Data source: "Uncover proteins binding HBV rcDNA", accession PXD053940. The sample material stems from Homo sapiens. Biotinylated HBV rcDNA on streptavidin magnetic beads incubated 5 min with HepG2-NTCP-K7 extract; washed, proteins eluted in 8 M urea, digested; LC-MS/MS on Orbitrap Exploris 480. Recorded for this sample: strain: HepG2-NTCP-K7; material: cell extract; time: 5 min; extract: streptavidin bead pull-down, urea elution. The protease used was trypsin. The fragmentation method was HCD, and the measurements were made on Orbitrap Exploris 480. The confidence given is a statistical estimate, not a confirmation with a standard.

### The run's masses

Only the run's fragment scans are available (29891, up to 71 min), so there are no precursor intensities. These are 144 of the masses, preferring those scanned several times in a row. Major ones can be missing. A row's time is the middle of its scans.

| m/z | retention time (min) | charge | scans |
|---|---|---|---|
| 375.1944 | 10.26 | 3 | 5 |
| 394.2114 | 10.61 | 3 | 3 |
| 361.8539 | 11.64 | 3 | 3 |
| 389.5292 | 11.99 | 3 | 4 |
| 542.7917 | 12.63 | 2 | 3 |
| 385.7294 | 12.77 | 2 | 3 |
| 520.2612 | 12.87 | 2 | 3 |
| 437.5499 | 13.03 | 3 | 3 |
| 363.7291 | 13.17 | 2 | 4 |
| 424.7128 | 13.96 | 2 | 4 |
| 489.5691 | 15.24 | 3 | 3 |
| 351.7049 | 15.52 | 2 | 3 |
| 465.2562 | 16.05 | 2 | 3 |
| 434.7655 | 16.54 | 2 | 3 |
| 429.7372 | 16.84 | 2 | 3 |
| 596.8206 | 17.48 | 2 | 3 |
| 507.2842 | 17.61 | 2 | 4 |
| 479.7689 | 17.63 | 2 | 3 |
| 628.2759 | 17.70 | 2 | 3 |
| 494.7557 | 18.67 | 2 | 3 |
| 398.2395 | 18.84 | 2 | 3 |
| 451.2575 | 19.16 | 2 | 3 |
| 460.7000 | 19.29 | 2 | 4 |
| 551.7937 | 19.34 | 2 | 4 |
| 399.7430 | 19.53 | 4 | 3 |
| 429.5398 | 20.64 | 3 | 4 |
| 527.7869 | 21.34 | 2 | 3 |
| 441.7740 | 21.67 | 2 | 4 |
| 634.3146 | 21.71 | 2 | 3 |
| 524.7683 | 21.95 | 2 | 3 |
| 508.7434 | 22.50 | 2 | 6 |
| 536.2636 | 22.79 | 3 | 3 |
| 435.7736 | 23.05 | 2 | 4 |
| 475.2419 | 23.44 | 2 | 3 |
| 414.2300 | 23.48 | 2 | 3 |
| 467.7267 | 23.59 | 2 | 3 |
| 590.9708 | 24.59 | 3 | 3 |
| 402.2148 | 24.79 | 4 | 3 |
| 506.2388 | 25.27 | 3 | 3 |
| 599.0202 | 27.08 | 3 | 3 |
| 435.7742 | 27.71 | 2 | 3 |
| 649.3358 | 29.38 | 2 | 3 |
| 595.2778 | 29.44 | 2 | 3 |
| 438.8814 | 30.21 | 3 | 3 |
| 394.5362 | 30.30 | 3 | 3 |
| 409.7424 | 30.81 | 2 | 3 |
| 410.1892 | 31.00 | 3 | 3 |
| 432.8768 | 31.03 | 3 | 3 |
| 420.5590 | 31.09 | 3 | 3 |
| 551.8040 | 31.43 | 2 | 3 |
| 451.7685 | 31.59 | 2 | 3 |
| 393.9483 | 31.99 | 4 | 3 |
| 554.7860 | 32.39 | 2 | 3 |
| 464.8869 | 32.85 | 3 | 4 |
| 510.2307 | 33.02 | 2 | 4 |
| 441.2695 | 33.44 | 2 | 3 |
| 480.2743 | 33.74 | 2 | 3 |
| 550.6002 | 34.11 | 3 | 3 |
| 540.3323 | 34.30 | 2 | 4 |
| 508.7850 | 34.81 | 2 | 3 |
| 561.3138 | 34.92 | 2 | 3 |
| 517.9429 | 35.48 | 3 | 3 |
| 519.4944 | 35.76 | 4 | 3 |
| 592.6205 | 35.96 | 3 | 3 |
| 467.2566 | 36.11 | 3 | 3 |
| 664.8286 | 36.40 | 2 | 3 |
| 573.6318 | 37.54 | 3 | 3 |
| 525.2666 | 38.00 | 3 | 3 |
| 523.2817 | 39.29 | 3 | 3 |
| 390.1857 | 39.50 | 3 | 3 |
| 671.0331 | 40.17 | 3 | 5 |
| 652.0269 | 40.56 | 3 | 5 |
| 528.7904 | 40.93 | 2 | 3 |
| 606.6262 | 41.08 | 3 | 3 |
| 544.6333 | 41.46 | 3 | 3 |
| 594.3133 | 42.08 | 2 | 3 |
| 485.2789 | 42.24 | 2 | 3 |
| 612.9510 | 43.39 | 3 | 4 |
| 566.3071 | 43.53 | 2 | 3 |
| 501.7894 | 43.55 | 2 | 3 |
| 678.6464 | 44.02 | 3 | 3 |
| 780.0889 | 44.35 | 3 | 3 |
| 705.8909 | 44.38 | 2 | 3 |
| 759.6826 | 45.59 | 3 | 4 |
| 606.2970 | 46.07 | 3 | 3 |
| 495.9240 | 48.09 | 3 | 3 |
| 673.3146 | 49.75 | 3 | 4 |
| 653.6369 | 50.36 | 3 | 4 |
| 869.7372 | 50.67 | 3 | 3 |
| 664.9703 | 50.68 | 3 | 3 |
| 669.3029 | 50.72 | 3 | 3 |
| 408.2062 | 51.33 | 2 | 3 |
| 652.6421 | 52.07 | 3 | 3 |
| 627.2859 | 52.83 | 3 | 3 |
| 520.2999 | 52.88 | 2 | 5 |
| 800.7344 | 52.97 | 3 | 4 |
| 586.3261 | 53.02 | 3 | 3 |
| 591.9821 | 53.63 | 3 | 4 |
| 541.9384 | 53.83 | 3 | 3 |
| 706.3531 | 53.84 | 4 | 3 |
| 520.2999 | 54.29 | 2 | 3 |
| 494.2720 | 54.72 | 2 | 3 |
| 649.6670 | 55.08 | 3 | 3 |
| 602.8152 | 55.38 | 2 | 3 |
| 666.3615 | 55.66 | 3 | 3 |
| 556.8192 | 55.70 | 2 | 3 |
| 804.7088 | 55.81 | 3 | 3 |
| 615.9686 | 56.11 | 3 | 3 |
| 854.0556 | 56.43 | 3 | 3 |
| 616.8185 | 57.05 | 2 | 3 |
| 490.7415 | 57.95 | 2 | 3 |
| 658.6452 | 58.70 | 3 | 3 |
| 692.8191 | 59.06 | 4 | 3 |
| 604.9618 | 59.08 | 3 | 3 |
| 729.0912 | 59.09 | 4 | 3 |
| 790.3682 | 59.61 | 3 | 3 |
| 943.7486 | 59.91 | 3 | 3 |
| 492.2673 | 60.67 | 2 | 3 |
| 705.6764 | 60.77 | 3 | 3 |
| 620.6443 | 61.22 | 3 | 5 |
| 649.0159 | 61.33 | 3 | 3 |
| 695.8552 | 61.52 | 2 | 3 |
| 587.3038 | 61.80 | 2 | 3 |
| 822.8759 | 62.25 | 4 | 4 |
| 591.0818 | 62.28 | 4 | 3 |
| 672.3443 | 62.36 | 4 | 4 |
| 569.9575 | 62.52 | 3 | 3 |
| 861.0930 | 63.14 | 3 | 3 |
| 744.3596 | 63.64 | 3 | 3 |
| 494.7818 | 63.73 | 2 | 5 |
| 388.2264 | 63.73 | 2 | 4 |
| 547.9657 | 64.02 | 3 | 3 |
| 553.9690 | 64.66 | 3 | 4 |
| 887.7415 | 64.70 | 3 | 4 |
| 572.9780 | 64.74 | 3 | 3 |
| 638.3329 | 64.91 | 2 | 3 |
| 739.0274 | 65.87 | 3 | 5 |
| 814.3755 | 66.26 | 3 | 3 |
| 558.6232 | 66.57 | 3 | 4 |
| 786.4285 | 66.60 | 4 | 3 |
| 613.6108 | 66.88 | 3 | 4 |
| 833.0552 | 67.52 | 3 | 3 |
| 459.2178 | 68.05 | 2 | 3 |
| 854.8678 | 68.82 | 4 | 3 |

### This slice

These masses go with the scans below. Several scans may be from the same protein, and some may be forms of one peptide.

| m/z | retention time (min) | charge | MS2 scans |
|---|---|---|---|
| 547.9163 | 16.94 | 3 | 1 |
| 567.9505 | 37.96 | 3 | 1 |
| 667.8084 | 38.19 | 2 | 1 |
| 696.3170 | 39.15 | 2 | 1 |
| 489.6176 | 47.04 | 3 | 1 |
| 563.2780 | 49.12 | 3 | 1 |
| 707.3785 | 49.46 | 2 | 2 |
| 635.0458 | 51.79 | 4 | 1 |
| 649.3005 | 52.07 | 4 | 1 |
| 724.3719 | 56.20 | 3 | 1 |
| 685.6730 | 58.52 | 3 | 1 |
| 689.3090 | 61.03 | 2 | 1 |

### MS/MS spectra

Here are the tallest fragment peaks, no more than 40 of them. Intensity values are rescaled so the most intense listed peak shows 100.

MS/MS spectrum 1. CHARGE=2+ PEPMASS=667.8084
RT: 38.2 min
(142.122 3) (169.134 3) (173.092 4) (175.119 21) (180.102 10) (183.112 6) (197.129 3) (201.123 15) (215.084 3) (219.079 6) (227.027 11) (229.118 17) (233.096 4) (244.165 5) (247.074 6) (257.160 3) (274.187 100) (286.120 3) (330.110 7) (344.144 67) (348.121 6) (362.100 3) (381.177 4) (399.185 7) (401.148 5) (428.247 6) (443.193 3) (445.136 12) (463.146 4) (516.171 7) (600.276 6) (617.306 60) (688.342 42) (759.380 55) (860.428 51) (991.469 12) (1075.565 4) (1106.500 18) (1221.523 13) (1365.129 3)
Top hit: IDDMTAAPMDVR
Confidence: firm, 99%
Source protein: Replication protein A 32 kDa subunit (RPA2, P15927)
Matched peaks:
(142.122 3) [unknown] (169.134 3) [unknown] (173.092 4) [int. TA] (175.119 21) [y1+] (180.102 10) [unknown] (183.112 6) [unknown] (197.129 3) [unknown] (201.123 15) [a2+] (215.084 3) [int. MT-H2O] (219.079 6) [int. DM-CO] (227.027 11) [unknown] (229.118 17) [b2+] (233.096 4) [int. MT] (244.165 5) [unknown] (247.074 6) [int. DM] (257.160 3) [y2-NH3+] (274.187 100) [y2+] (286.120 3) [unknown] (330.110 7) [int. DMT-H2O] (344.144 67) [b3+] (348.121 6) [int. DMT] (362.100 3) [int. DDM] (381.177 4) [unknown] (399.185 7) [unknown] (401.148 5) [unknown] (428.247 6) [unknown] (443.193 3) [int. PMDV] (445.136 12) [unknown] (463.146 4) [int. DDMT] (516.171 7) [unknown] (600.276 6) [y5-NH3+] (617.306 60) [y5+] (688.342 42) [y6+] (759.380 55) [y7+] (860.428 51) [y8+] (991.469 12) [y9+] (1075.565 4) [unknown] (1106.500 18) [y10+] (1221.523 13) [y11+] (1365.129 3) [unknown]

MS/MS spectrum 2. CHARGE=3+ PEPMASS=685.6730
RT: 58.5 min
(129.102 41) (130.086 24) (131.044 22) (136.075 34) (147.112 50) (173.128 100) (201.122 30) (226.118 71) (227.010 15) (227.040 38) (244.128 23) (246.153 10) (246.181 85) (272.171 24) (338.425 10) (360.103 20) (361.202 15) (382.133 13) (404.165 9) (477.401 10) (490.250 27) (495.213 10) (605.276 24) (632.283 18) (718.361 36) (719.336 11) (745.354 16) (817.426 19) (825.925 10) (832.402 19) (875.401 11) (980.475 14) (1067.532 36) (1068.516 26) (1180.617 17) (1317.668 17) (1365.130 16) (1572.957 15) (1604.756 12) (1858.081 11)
Top hit: [+43.0058]-SLLDEHHISYVIDEDVK
Confidence: good, 90%
Source protein: Cytospin-A (SPECC1L, Q69YQ0)
Matched peaks:
(129.102 41) [y1-H2O+] (130.086 24) [y1-NH3+] (131.044 22) [b1+] (136.075 34) [immonium Y] (147.112 50) [y1+] (173.128 100) [int. IS-CO] (201.122 30) [int. IS] (226.118 71) [b2-H2O+] (227.010 15) [unknown] (227.040 38) [unknown] (244.128 23) [b2+] (246.153 10) [unknown] (246.181 85) [y2+] (272.171 24) [unknown] (338.425 10) [unknown] (360.103 20) [int. DED] (361.202 15) [y3+] (382.133 13) [int. DEH] (404.165 9) [int. EHH] (477.401 10) [unknown] (490.250 27) [y4+] (495.213 10) [unknown] (605.276 24) [y5+] (632.283 18) [unknown] (718.361 36) [y6+] (719.336 11) [unknown] (745.354 16) [unknown] (817.426 19) [y7+] (825.925 10) [unknown] (832.402 19) [unknown] (875.401 11) [b7+] (980.475 14) [y8+] (1067.532 36) [y9+] (1068.516 26) [unknown] (1180.617 17) [y10+] (1317.668 17) [y11+] (1365.130 16) [unknown] (1572.957 15) [unknown] (1604.756 12) [unknown] (1858.081 11) [unknown]

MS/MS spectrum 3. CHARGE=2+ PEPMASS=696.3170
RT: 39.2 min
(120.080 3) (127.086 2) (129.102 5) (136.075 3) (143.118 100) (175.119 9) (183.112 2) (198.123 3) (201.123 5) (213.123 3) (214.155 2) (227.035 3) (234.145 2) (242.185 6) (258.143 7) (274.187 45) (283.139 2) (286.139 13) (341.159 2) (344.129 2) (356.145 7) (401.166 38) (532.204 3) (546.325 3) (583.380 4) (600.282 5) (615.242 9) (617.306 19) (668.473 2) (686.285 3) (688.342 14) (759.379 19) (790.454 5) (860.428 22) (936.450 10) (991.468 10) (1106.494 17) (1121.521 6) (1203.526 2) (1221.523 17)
Compared with scan 1, the neutral mass is about 57.02 Da heavier. The peaks in common include scan 1's y2+, y5+, y6+, y7+, y8+, y9+, y10+ and y11+. Shifted by that mass: that scan's b2+ to 286.139, b3+ to 401.166.
Top hit: [+57.0215]-IDDMTAAPMDVR
Confidence: good, 85%
Source protein: Replication protein A 32 kDa subunit (RPA2, P15927)
Matched peaks:
(120.080 3) [unknown] (127.086 2) [unknown] (129.102 5) [unknown] (136.075 3) [unknown] (143.118 100) [a1+] (175.119 9) [y1+] (183.112 2) [unknown] (198.123 3) [unknown] (201.123 5) [unknown] (213.123 3) [unknown] (214.155 2) [unknown] (227.035 3) [unknown] (234.145 2) [unknown] (242.185 6) [unknown] (258.143 7) [a2+] (274.187 45) [y2+] (283.139 2) [unknown] (286.139 13) [b2+] (341.159 2) [unknown] (344.129 2) [int. PMD] (356.145 7) [unknown] (401.166 38) [b3+] (532.204 3) [b4+] (546.325 3) [unknown] (583.380 4) [unknown] (600.282 5) [y5-NH3+] (615.242 9) [b5-H2O+] (617.306 19) [y5+] (668.473 2) [unknown] (686.285 3) [b6-H2O+] (688.342 14) [y6+] (759.379 19) [y7+] (790.454 5) [unknown] (860.428 22) [y8+] (936.450 10) [unknown] (991.468 10) [y9+] (1106.494 17) [y10+] (1121.521 6) [unknown] (1203.526 2) [unknown] (1221.523 17) [y11+]

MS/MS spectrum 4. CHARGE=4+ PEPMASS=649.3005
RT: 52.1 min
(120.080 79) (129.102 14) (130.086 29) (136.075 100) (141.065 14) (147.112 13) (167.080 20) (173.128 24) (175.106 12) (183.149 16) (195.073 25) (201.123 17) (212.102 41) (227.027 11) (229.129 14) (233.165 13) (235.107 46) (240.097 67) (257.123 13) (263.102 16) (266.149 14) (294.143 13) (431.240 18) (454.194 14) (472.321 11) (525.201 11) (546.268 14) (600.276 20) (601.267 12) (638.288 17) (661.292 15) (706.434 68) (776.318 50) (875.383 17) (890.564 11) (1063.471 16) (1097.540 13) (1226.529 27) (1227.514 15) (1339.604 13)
Top hit: not identified

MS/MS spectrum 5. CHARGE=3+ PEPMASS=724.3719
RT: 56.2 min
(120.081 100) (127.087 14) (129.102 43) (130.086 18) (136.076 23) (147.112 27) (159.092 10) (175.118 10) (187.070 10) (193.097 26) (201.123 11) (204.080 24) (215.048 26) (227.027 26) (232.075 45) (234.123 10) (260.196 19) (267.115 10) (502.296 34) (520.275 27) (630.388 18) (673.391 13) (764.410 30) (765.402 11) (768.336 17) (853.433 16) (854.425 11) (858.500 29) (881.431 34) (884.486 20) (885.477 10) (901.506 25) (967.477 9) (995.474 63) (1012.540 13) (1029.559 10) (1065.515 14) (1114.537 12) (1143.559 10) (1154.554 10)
Top hit: AC[+57.0215]PRPEGLNFQDLK[+43.0058]NQLK
Confidence: good, 90%
Source protein: Replication protein A 32 kDa subunit (RPA2, P15927)
Matched peaks:
(120.081 100) [immonium F] (127.087 14) [unknown] (129.102 43) [y1-H2O+] (130.086 18) [y1-NH3+] (136.076 23) [unknown] (147.112 27) [y1+] (159.092 10) [unknown] (175.118 10) [unknown] (187.070 10) [int. EG] (193.097 26) [unknown] (201.123 11) [unknown] (204.080 24) [a2+] (215.048 26) [unknown] (227.027 26) [unknown] (232.075 45) [b2+] (234.123 10) [unknown] (260.196 19) [y2+] (267.115 10) [unknown] (502.296 34) [y4+] (520.275 27) [unknown] (630.388 18) [unknown] (673.391 13) [y5+] (764.410 30) [unknown] (765.402 11) [unknown] (768.336 17) [b7+] (853.433 16) [a8+] (854.425 11) [unknown] (858.500 29) [unknown] (881.431 34) [b8+] (884.486 20) [y7-NH3+] (885.477 10) [unknown] (901.506 25) [y7+] (967.477 9) [a9+] (995.474 63) [b9+] (1012.540 13) [y8-NH3+] (1029.559 10) [y8+] (1065.515 14) [unknown] (1114.537 12) [unknown] (1143.559 10) [unknown] (1154.554 10) [unknown]

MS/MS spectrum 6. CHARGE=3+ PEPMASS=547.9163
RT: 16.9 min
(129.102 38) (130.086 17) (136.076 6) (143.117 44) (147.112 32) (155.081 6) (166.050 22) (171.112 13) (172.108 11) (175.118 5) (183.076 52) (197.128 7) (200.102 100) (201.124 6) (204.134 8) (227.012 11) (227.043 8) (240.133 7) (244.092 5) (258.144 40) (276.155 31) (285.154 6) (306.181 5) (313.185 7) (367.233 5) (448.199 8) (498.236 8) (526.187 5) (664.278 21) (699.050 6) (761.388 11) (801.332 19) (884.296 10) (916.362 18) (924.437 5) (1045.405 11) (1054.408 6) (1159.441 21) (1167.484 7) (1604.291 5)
Top hit: AQLGINEDHSEGDEK
Confidence: firm, 99%
Source protein: Cytospin-A (SPECC1L, Q69YQ0)
Matched peaks:
(129.102 38) [y1-H2O+] (130.086 17) [y1-NH3+] (136.076 6) [unknown] (143.117 44) [int. LG-CO] (147.112 32) [y1+] (155.081 6) [unknown] (166.050 22) [unknown] (171.112 13) [int. LG] (172.108 11) [a2+] (175.118 5) [unknown] (183.076 52) [b2-NH3+] (197.128 7) [unknown] (200.102 100) [b2+] (201.124 6) [unknown] (204.134 8) [unknown] (227.012 11) [unknown] (227.043 8) [unknown] (240.133 7) [unknown] (244.092 5) [int. NE] (258.144 40) [y2-H2O+] (276.155 31) [y2+] (285.154 6) [int. GIN] (306.181 5) [unknown] (313.185 7) [b3+] (367.233 5) [unknown] (448.199 8) [y4+] (498.236 8) [unknown] (526.187 5) [unknown] (664.278 21) [y6+] (699.050 6) [unknown] (761.388 11) [unknown] (801.332 19) [y7+] (884.296 10) [unknown] (916.362 18) [y8+] (924.437 5) [unknown] (1045.405 11) [y9+] (1054.408 6) [unknown] (1159.441 21) [y10+] (1167.484 7) [unknown] (1604.291 5) [unknown]

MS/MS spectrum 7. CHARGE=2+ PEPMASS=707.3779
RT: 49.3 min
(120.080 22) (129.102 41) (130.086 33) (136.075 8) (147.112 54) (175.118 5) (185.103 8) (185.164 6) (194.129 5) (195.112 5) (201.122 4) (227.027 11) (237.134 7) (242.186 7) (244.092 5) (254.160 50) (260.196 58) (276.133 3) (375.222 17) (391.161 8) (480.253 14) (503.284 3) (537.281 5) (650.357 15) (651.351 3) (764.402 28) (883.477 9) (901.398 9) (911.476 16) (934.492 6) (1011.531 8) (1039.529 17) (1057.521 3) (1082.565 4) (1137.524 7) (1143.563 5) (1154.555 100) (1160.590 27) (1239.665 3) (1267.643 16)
Top hit: PRPEGLNFQDLK
Confidence: firm, 99%
Source protein: Replication protein A 32 kDa subunit (RPA2, P15927)
Matched peaks:
(120.080 22) [immonium F] (129.102 41) [y1-H2O+] (130.086 33) [y1-NH3+] (136.075 8) [unknown] (147.112 54) [y1+] (175.118 5) [unknown] (185.103 8) [unknown] (185.164 6) [unknown] (194.129 5) [unknown] (195.112 5) [unknown] (201.122 4) [unknown] (227.027 11) [unknown] (237.134 7) [b2-NH3+] (242.186 7) [y2-H2O+] (244.092 5) [int. QD] (254.160 50) [b2+] (260.196 58) [y2+] (276.133 3) [int. FQ] (375.222 17) [y3+] (391.161 8) [int. FQD] (480.253 14) [b4+] (503.284 3) [y4+] (537.281 5) [b5+] (650.357 15) [b6+] (651.351 3) [unknown] (764.402 28) [b7+] (883.477 9) [a8+] (901.398 9) [unknown] (911.476 16) [b8+] (934.492 6) [y8+] (1011.531 8) [a9+] (1039.529 17) [b9+] (1057.521 3) [unknown] (1082.565 4) [unknown] (1137.524 7) [b10-NH3+] (1143.563 5) [y10-NH3+] (1154.555 100) [b10+] (1160.590 27) [y10+] (1239.665 3) [unknown] (1267.643 16) [b11+]

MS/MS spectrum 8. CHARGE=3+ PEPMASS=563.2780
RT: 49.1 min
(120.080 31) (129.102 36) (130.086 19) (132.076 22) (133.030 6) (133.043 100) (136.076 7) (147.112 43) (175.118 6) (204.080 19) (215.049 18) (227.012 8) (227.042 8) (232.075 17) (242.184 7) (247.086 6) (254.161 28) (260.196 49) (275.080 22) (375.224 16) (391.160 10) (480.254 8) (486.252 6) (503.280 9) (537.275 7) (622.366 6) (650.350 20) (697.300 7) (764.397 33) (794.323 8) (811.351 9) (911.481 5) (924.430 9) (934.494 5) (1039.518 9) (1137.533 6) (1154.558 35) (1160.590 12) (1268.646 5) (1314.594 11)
Compared with scan 7, the neutral mass is about 274.07 Da heavier. Recurring here: scan 7's y1+, y2+, y3+, y4+, y8+ and y10+. Moved by the same mass: that scan's b5+ to 811.351 (b7+ here), b6+ to 924.430 (b8+ here).
Top hit: [+43.0058]-AC[+57.0215]PRPEGLNFQDLK
Confidence: fair, 80%
Source protein: Replication protein A 32 kDa subunit (RPA2, P15927), if the peptide is right
Matched peaks:
(120.080 31) [immonium F] (129.102 36) [y1-H2O+] (130.086 19) [y1-NH3+] (132.076 22) [unknown] (133.030 6) [unknown] (133.043 100) [immonium C(cam)] (136.076 7) [unknown] (147.112 43) [y1+] (175.118 6) [unknown] (204.080 19) [unknown] (215.049 18) [unknown] (227.012 8) [unknown] (227.042 8) [unknown] (232.075 17) [unknown] (242.184 7) [y2-H2O+] (247.086 6) [a2+] (254.161 28) [int. PR] (260.196 49) [y2+] (275.080 22) [b2+] (375.224 16) [y3+] (391.160 10) [int. FQD] (480.254 8) [int. PRPE] (486.252 6) [y4-NH3+] (503.280 9) [y4+] (537.275 7) [int. PRPEG] (622.366 6) [unknown] (650.350 20) [y5+] (697.300 7) [unknown] (764.397 33) [y6+] (794.323 8) [b7-NH3+] (811.351 9) [b7+] (911.481 5) [unknown] (924.430 9) [b8+] (934.494 5) [y8+] (1039.518 9) [unknown] (1137.533 6) [unknown] (1154.558 35) [unknown] (1160.590 12) [y10+] (1268.646 5) [unknown] (1314.594 11) [unknown]

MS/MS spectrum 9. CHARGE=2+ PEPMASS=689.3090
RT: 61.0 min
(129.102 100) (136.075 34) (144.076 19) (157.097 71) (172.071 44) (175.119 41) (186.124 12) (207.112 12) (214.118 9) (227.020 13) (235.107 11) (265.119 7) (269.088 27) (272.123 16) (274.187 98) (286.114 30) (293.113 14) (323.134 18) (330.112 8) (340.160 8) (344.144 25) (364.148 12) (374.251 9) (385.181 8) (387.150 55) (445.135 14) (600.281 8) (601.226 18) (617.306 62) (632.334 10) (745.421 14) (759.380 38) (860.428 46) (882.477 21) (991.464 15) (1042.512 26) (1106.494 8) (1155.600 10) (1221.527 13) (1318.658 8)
Relative to scan 3, the neutral mass is about 14.02 Da lighter. Recurring here: that scan's y1+, y2+, y5+, y7+, y8+, y9+, y10+ and y11+. Moved by the same mass: scan 3's b2+ to 272.123, b3+ to 387.150.
Top hit: [+43.0058]-IDDMTAAPMDVR
Confidence: good, 90%
Source protein: Replication protein A 32 kDa subunit (RPA2, P15927)
Matched peaks:
(129.102 100) [a1+] (136.075 34) [unknown] (144.076 19) [unknown] (157.097 71) [b1+] (172.071 44) [unknown] (175.119 41) [y1+] (186.124 12) [unknown] (207.112 12) [unknown] (214.118 9) [unknown] (227.020 13) [unknown] (235.107 11) [unknown] (265.119 7) [unknown] (269.088 27) [unknown] (272.123 16) [b2+] (274.187 98) [y2+] (286.114 30) [unknown] (293.113 14) [unknown] (323.134 18) [unknown] (330.112 8) [unknown] (340.160 8) [unknown] (344.144 25) [unknown] (364.148 12) [unknown] (374.251 9) [unknown] (385.181 8) [unknown] (387.150 55) [b3+] (445.135 14) [unknown] (600.281 8) [y5-NH3+] (601.226 18) [b5-H2O+] (617.306 62) [y5+] (632.334 10) [unknown] (745.421 14) [unknown] (759.380 38) [y7+] (860.428 46) [y8+] (882.477 21) [unknown] (991.464 15) [y9+] (1042.512 26) [unknown] (1106.494 8) [y10+] (1155.600 10) [unknown] (1221.527 13) [y11+] (1318.658 8) [unknown]

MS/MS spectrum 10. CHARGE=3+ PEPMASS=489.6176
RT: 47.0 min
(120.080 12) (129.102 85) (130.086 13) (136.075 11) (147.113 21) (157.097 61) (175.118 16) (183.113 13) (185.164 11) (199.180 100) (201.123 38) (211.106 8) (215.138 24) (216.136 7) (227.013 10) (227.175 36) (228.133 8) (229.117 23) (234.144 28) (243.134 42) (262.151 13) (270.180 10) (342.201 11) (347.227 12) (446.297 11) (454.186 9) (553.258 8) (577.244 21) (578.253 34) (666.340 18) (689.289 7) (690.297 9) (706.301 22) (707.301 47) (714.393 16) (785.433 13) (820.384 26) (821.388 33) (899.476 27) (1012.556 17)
Top hit: ILEVINAHMVLSK
Confidence: firm, 99%
Source protein: Replication protein A 32 kDa subunit (RPA2, P15927)
Matched peaks:
(120.080 12) [unknown] (129.102 85) [y1-H2O+] (130.086 13) [y1-NH3+] (136.075 11) [unknown] (147.113 21) [y1+] (157.097 61) [unknown] (175.118 16) [unknown] (183.113 13) [unknown] (185.164 11) [unknown] (199.180 100) [a2+] (201.123 38) [unknown] (211.106 8) [unknown] (215.138 24) [y4-NH3++] (216.136 7) [y2-H2O+] (227.013 10) [unknown] (227.175 36) [b2+] (228.133 8) [unknown] (229.117 23) [unknown] (234.144 28) [y2+] (243.134 42) [unknown] (262.151 13) [unknown] (270.180 10) [unknown] (342.201 11) [int. LEV] (347.227 12) [y3+] (446.297 11) [y4+] (454.186 9) [int. NAHM] (553.258 8) [unknown] (577.244 21) [unknown] (578.253 34) [unknown] (666.340 18) [unknown] (689.289 7) [unknown] (690.297 9) [unknown] (706.301 22) [unknown] (707.301 47) [unknown] (714.393 16) [y6+] (785.433 13) [y7+] (820.384 26) [unknown] (821.388 33) [unknown] (899.476 27) [y8+] (1012.556 17) [y9+]

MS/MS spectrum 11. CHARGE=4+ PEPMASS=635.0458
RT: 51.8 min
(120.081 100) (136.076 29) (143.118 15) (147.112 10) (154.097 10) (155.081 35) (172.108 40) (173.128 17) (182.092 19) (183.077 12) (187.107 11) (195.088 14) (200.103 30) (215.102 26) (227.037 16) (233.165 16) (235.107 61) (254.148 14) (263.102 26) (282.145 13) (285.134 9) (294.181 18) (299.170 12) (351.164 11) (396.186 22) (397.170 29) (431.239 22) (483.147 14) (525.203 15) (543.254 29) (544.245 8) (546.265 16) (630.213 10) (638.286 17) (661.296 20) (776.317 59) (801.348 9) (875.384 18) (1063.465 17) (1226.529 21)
Top hit: QAVDFLSNEGHIYSTVDDDHFK
Confidence: firm, 99%
Source protein: Replication protein A 32 kDa subunit (RPA2, P15927)
Matched peaks:
(120.081 100) [immonium F] (136.076 29) [immonium Y] (143.118 15) [unknown] (147.112 10) [y1+] (154.097 10) [unknown] (155.081 35) [unknown] (172.108 40) [a2+] (173.128 17) [unknown] (182.092 19) [b2-H2O+] (183.077 12) [b2-NH3+] (187.107 11) [int. VD-CO] (195.088 14) [int. GH] (200.103 30) [b2+] (215.102 26) [int. VD] (227.037 16) [unknown] (233.165 16) [unknown] (235.107 61) [int. DF-CO] (254.148 14) [unknown] (263.102 26) [int. DF] (282.145 13) [b3-NH3+] (285.134 9) [int. HF] (294.181 18) [y2+] (299.170 12) [b3+] (351.164 11) [unknown] (396.186 22) [b4-H2O+] (397.170 29) [b4-NH3+] (431.239 22) [y3+] (483.147 14) [int. DDDH] (525.203 15) [unknown] (543.254 29) [b5-H2O+] (544.245 8) [unknown] (546.265 16) [y4+] (630.213 10) [unknown] (638.286 17) [unknown] (661.296 20) [y5+] (776.317 59) [y6+] (801.348 9) [unknown] (875.384 18) [y7+] (1063.465 17) [y9+] (1226.529 21) [y10+]

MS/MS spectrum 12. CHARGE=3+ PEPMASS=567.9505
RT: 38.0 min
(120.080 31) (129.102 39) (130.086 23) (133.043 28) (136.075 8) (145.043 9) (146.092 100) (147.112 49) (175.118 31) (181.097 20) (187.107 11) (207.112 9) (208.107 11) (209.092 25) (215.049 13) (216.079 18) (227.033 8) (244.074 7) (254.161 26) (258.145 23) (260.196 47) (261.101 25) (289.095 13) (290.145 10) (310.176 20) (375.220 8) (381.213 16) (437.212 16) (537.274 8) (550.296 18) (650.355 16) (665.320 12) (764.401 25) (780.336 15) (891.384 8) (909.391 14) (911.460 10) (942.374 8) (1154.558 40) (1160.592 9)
Against scan 7, this peptide measures about 288.09 Da heavier. Shared peaks include scan 7's y1+, y2+, y3+ and y10+.
Top hit: [+57.0215]-AC[+57.0215]PRPEGLNFQDLK
Confidence: good, 90%
Source protein: Replication protein A 32 kDa subunit (RPA2, P15927)
Matched peaks:
(120.080 31) [immonium F] (129.102 39) [y1-H2O+] (130.086 23) [y1-NH3+] (133.043 28) [immonium C(cam)] (136.075 8) [unknown] (145.043 9) [unknown] (146.092 100) [unknown] (147.112 49) [y1+] (175.118 31) [unknown] (181.097 20) [unknown] (187.107 11) [unknown] (207.112 9) [unknown] (208.107 11) [unknown] (209.092 25) [unknown] (215.049 13) [unknown] (216.079 18) [unknown] (227.033 8) [unknown] (244.074 7) [unknown] (254.161 26) [unknown] (258.145 23) [unknown] (260.196 47) [y2+] (261.101 25) [a2+] (289.095 13) [b2+] (290.145 10) [unknown] (310.176 20) [unknown] (375.220 8) [y3+] (381.213 16) [unknown] (437.212 16) [unknown] (537.274 8) [int. PRPEG] (550.296 18) [unknown] (650.355 16) [y5+] (665.320 12) [unknown] (764.401 25) [y6+] (780.336 15) [unknown] (891.384 8) [unknown] (909.391 14) [unknown] (911.460 10) [unknown] (942.374 8) [unknown] (1154.558 40) [unknown] (1160.592 9) [y10+]

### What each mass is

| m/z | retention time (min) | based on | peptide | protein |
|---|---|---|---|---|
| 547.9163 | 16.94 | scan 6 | AQLGINEDHSEGDEK | SPECC1L |
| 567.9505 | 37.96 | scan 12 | [+57.0215]-AC[+57.0215]PRPEGLNFQDLK | RPA2 |
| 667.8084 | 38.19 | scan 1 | IDDMTAAPMDVR | RPA2 |
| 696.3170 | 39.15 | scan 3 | [+57.0215]-IDDMTAAPMDVR | RPA2 |
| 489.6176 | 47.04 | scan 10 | ILEVINAHMVLSK | RPA2 |
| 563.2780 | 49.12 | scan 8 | [+43.0058]-AC[+57.0215]PRPEGLNFQDLK (uncertain) | RPA2, if the peptide is right |
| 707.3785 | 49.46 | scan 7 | PRPEGLNFQDLK | RPA2 |
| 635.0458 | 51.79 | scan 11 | QAVDFLSNEGHIYSTVDDDHFK | RPA2 |
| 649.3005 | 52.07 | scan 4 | no label | - |
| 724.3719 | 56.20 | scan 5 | AC[+57.0215]PRPEGLNFQDLK[+43.0058]NQLK | RPA2 |
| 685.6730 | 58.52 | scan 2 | [+43.0058]-SLLDEHHISYVIDEDVK | SPECC1L |
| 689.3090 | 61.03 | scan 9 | [+43.0058]-IDDMTAAPMDVR | RPA2 |

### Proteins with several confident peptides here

- Scans 1, 3, 5, 7, 9, 10, 11 and 12: 6 peptides of Replication protein A 32 kDa subunit (RPA2, P15927). These scans cover residues 94-105, 159-171, 218-235 and 244-265 of its 270 residues. Scan 8 may belong here too.
- Scans 2 and 6: 2 peptides of Cytospin-A (SPECC1L, Q69YQ0). These scans cover residues 211-225 and 468-484 of its 1117 residues.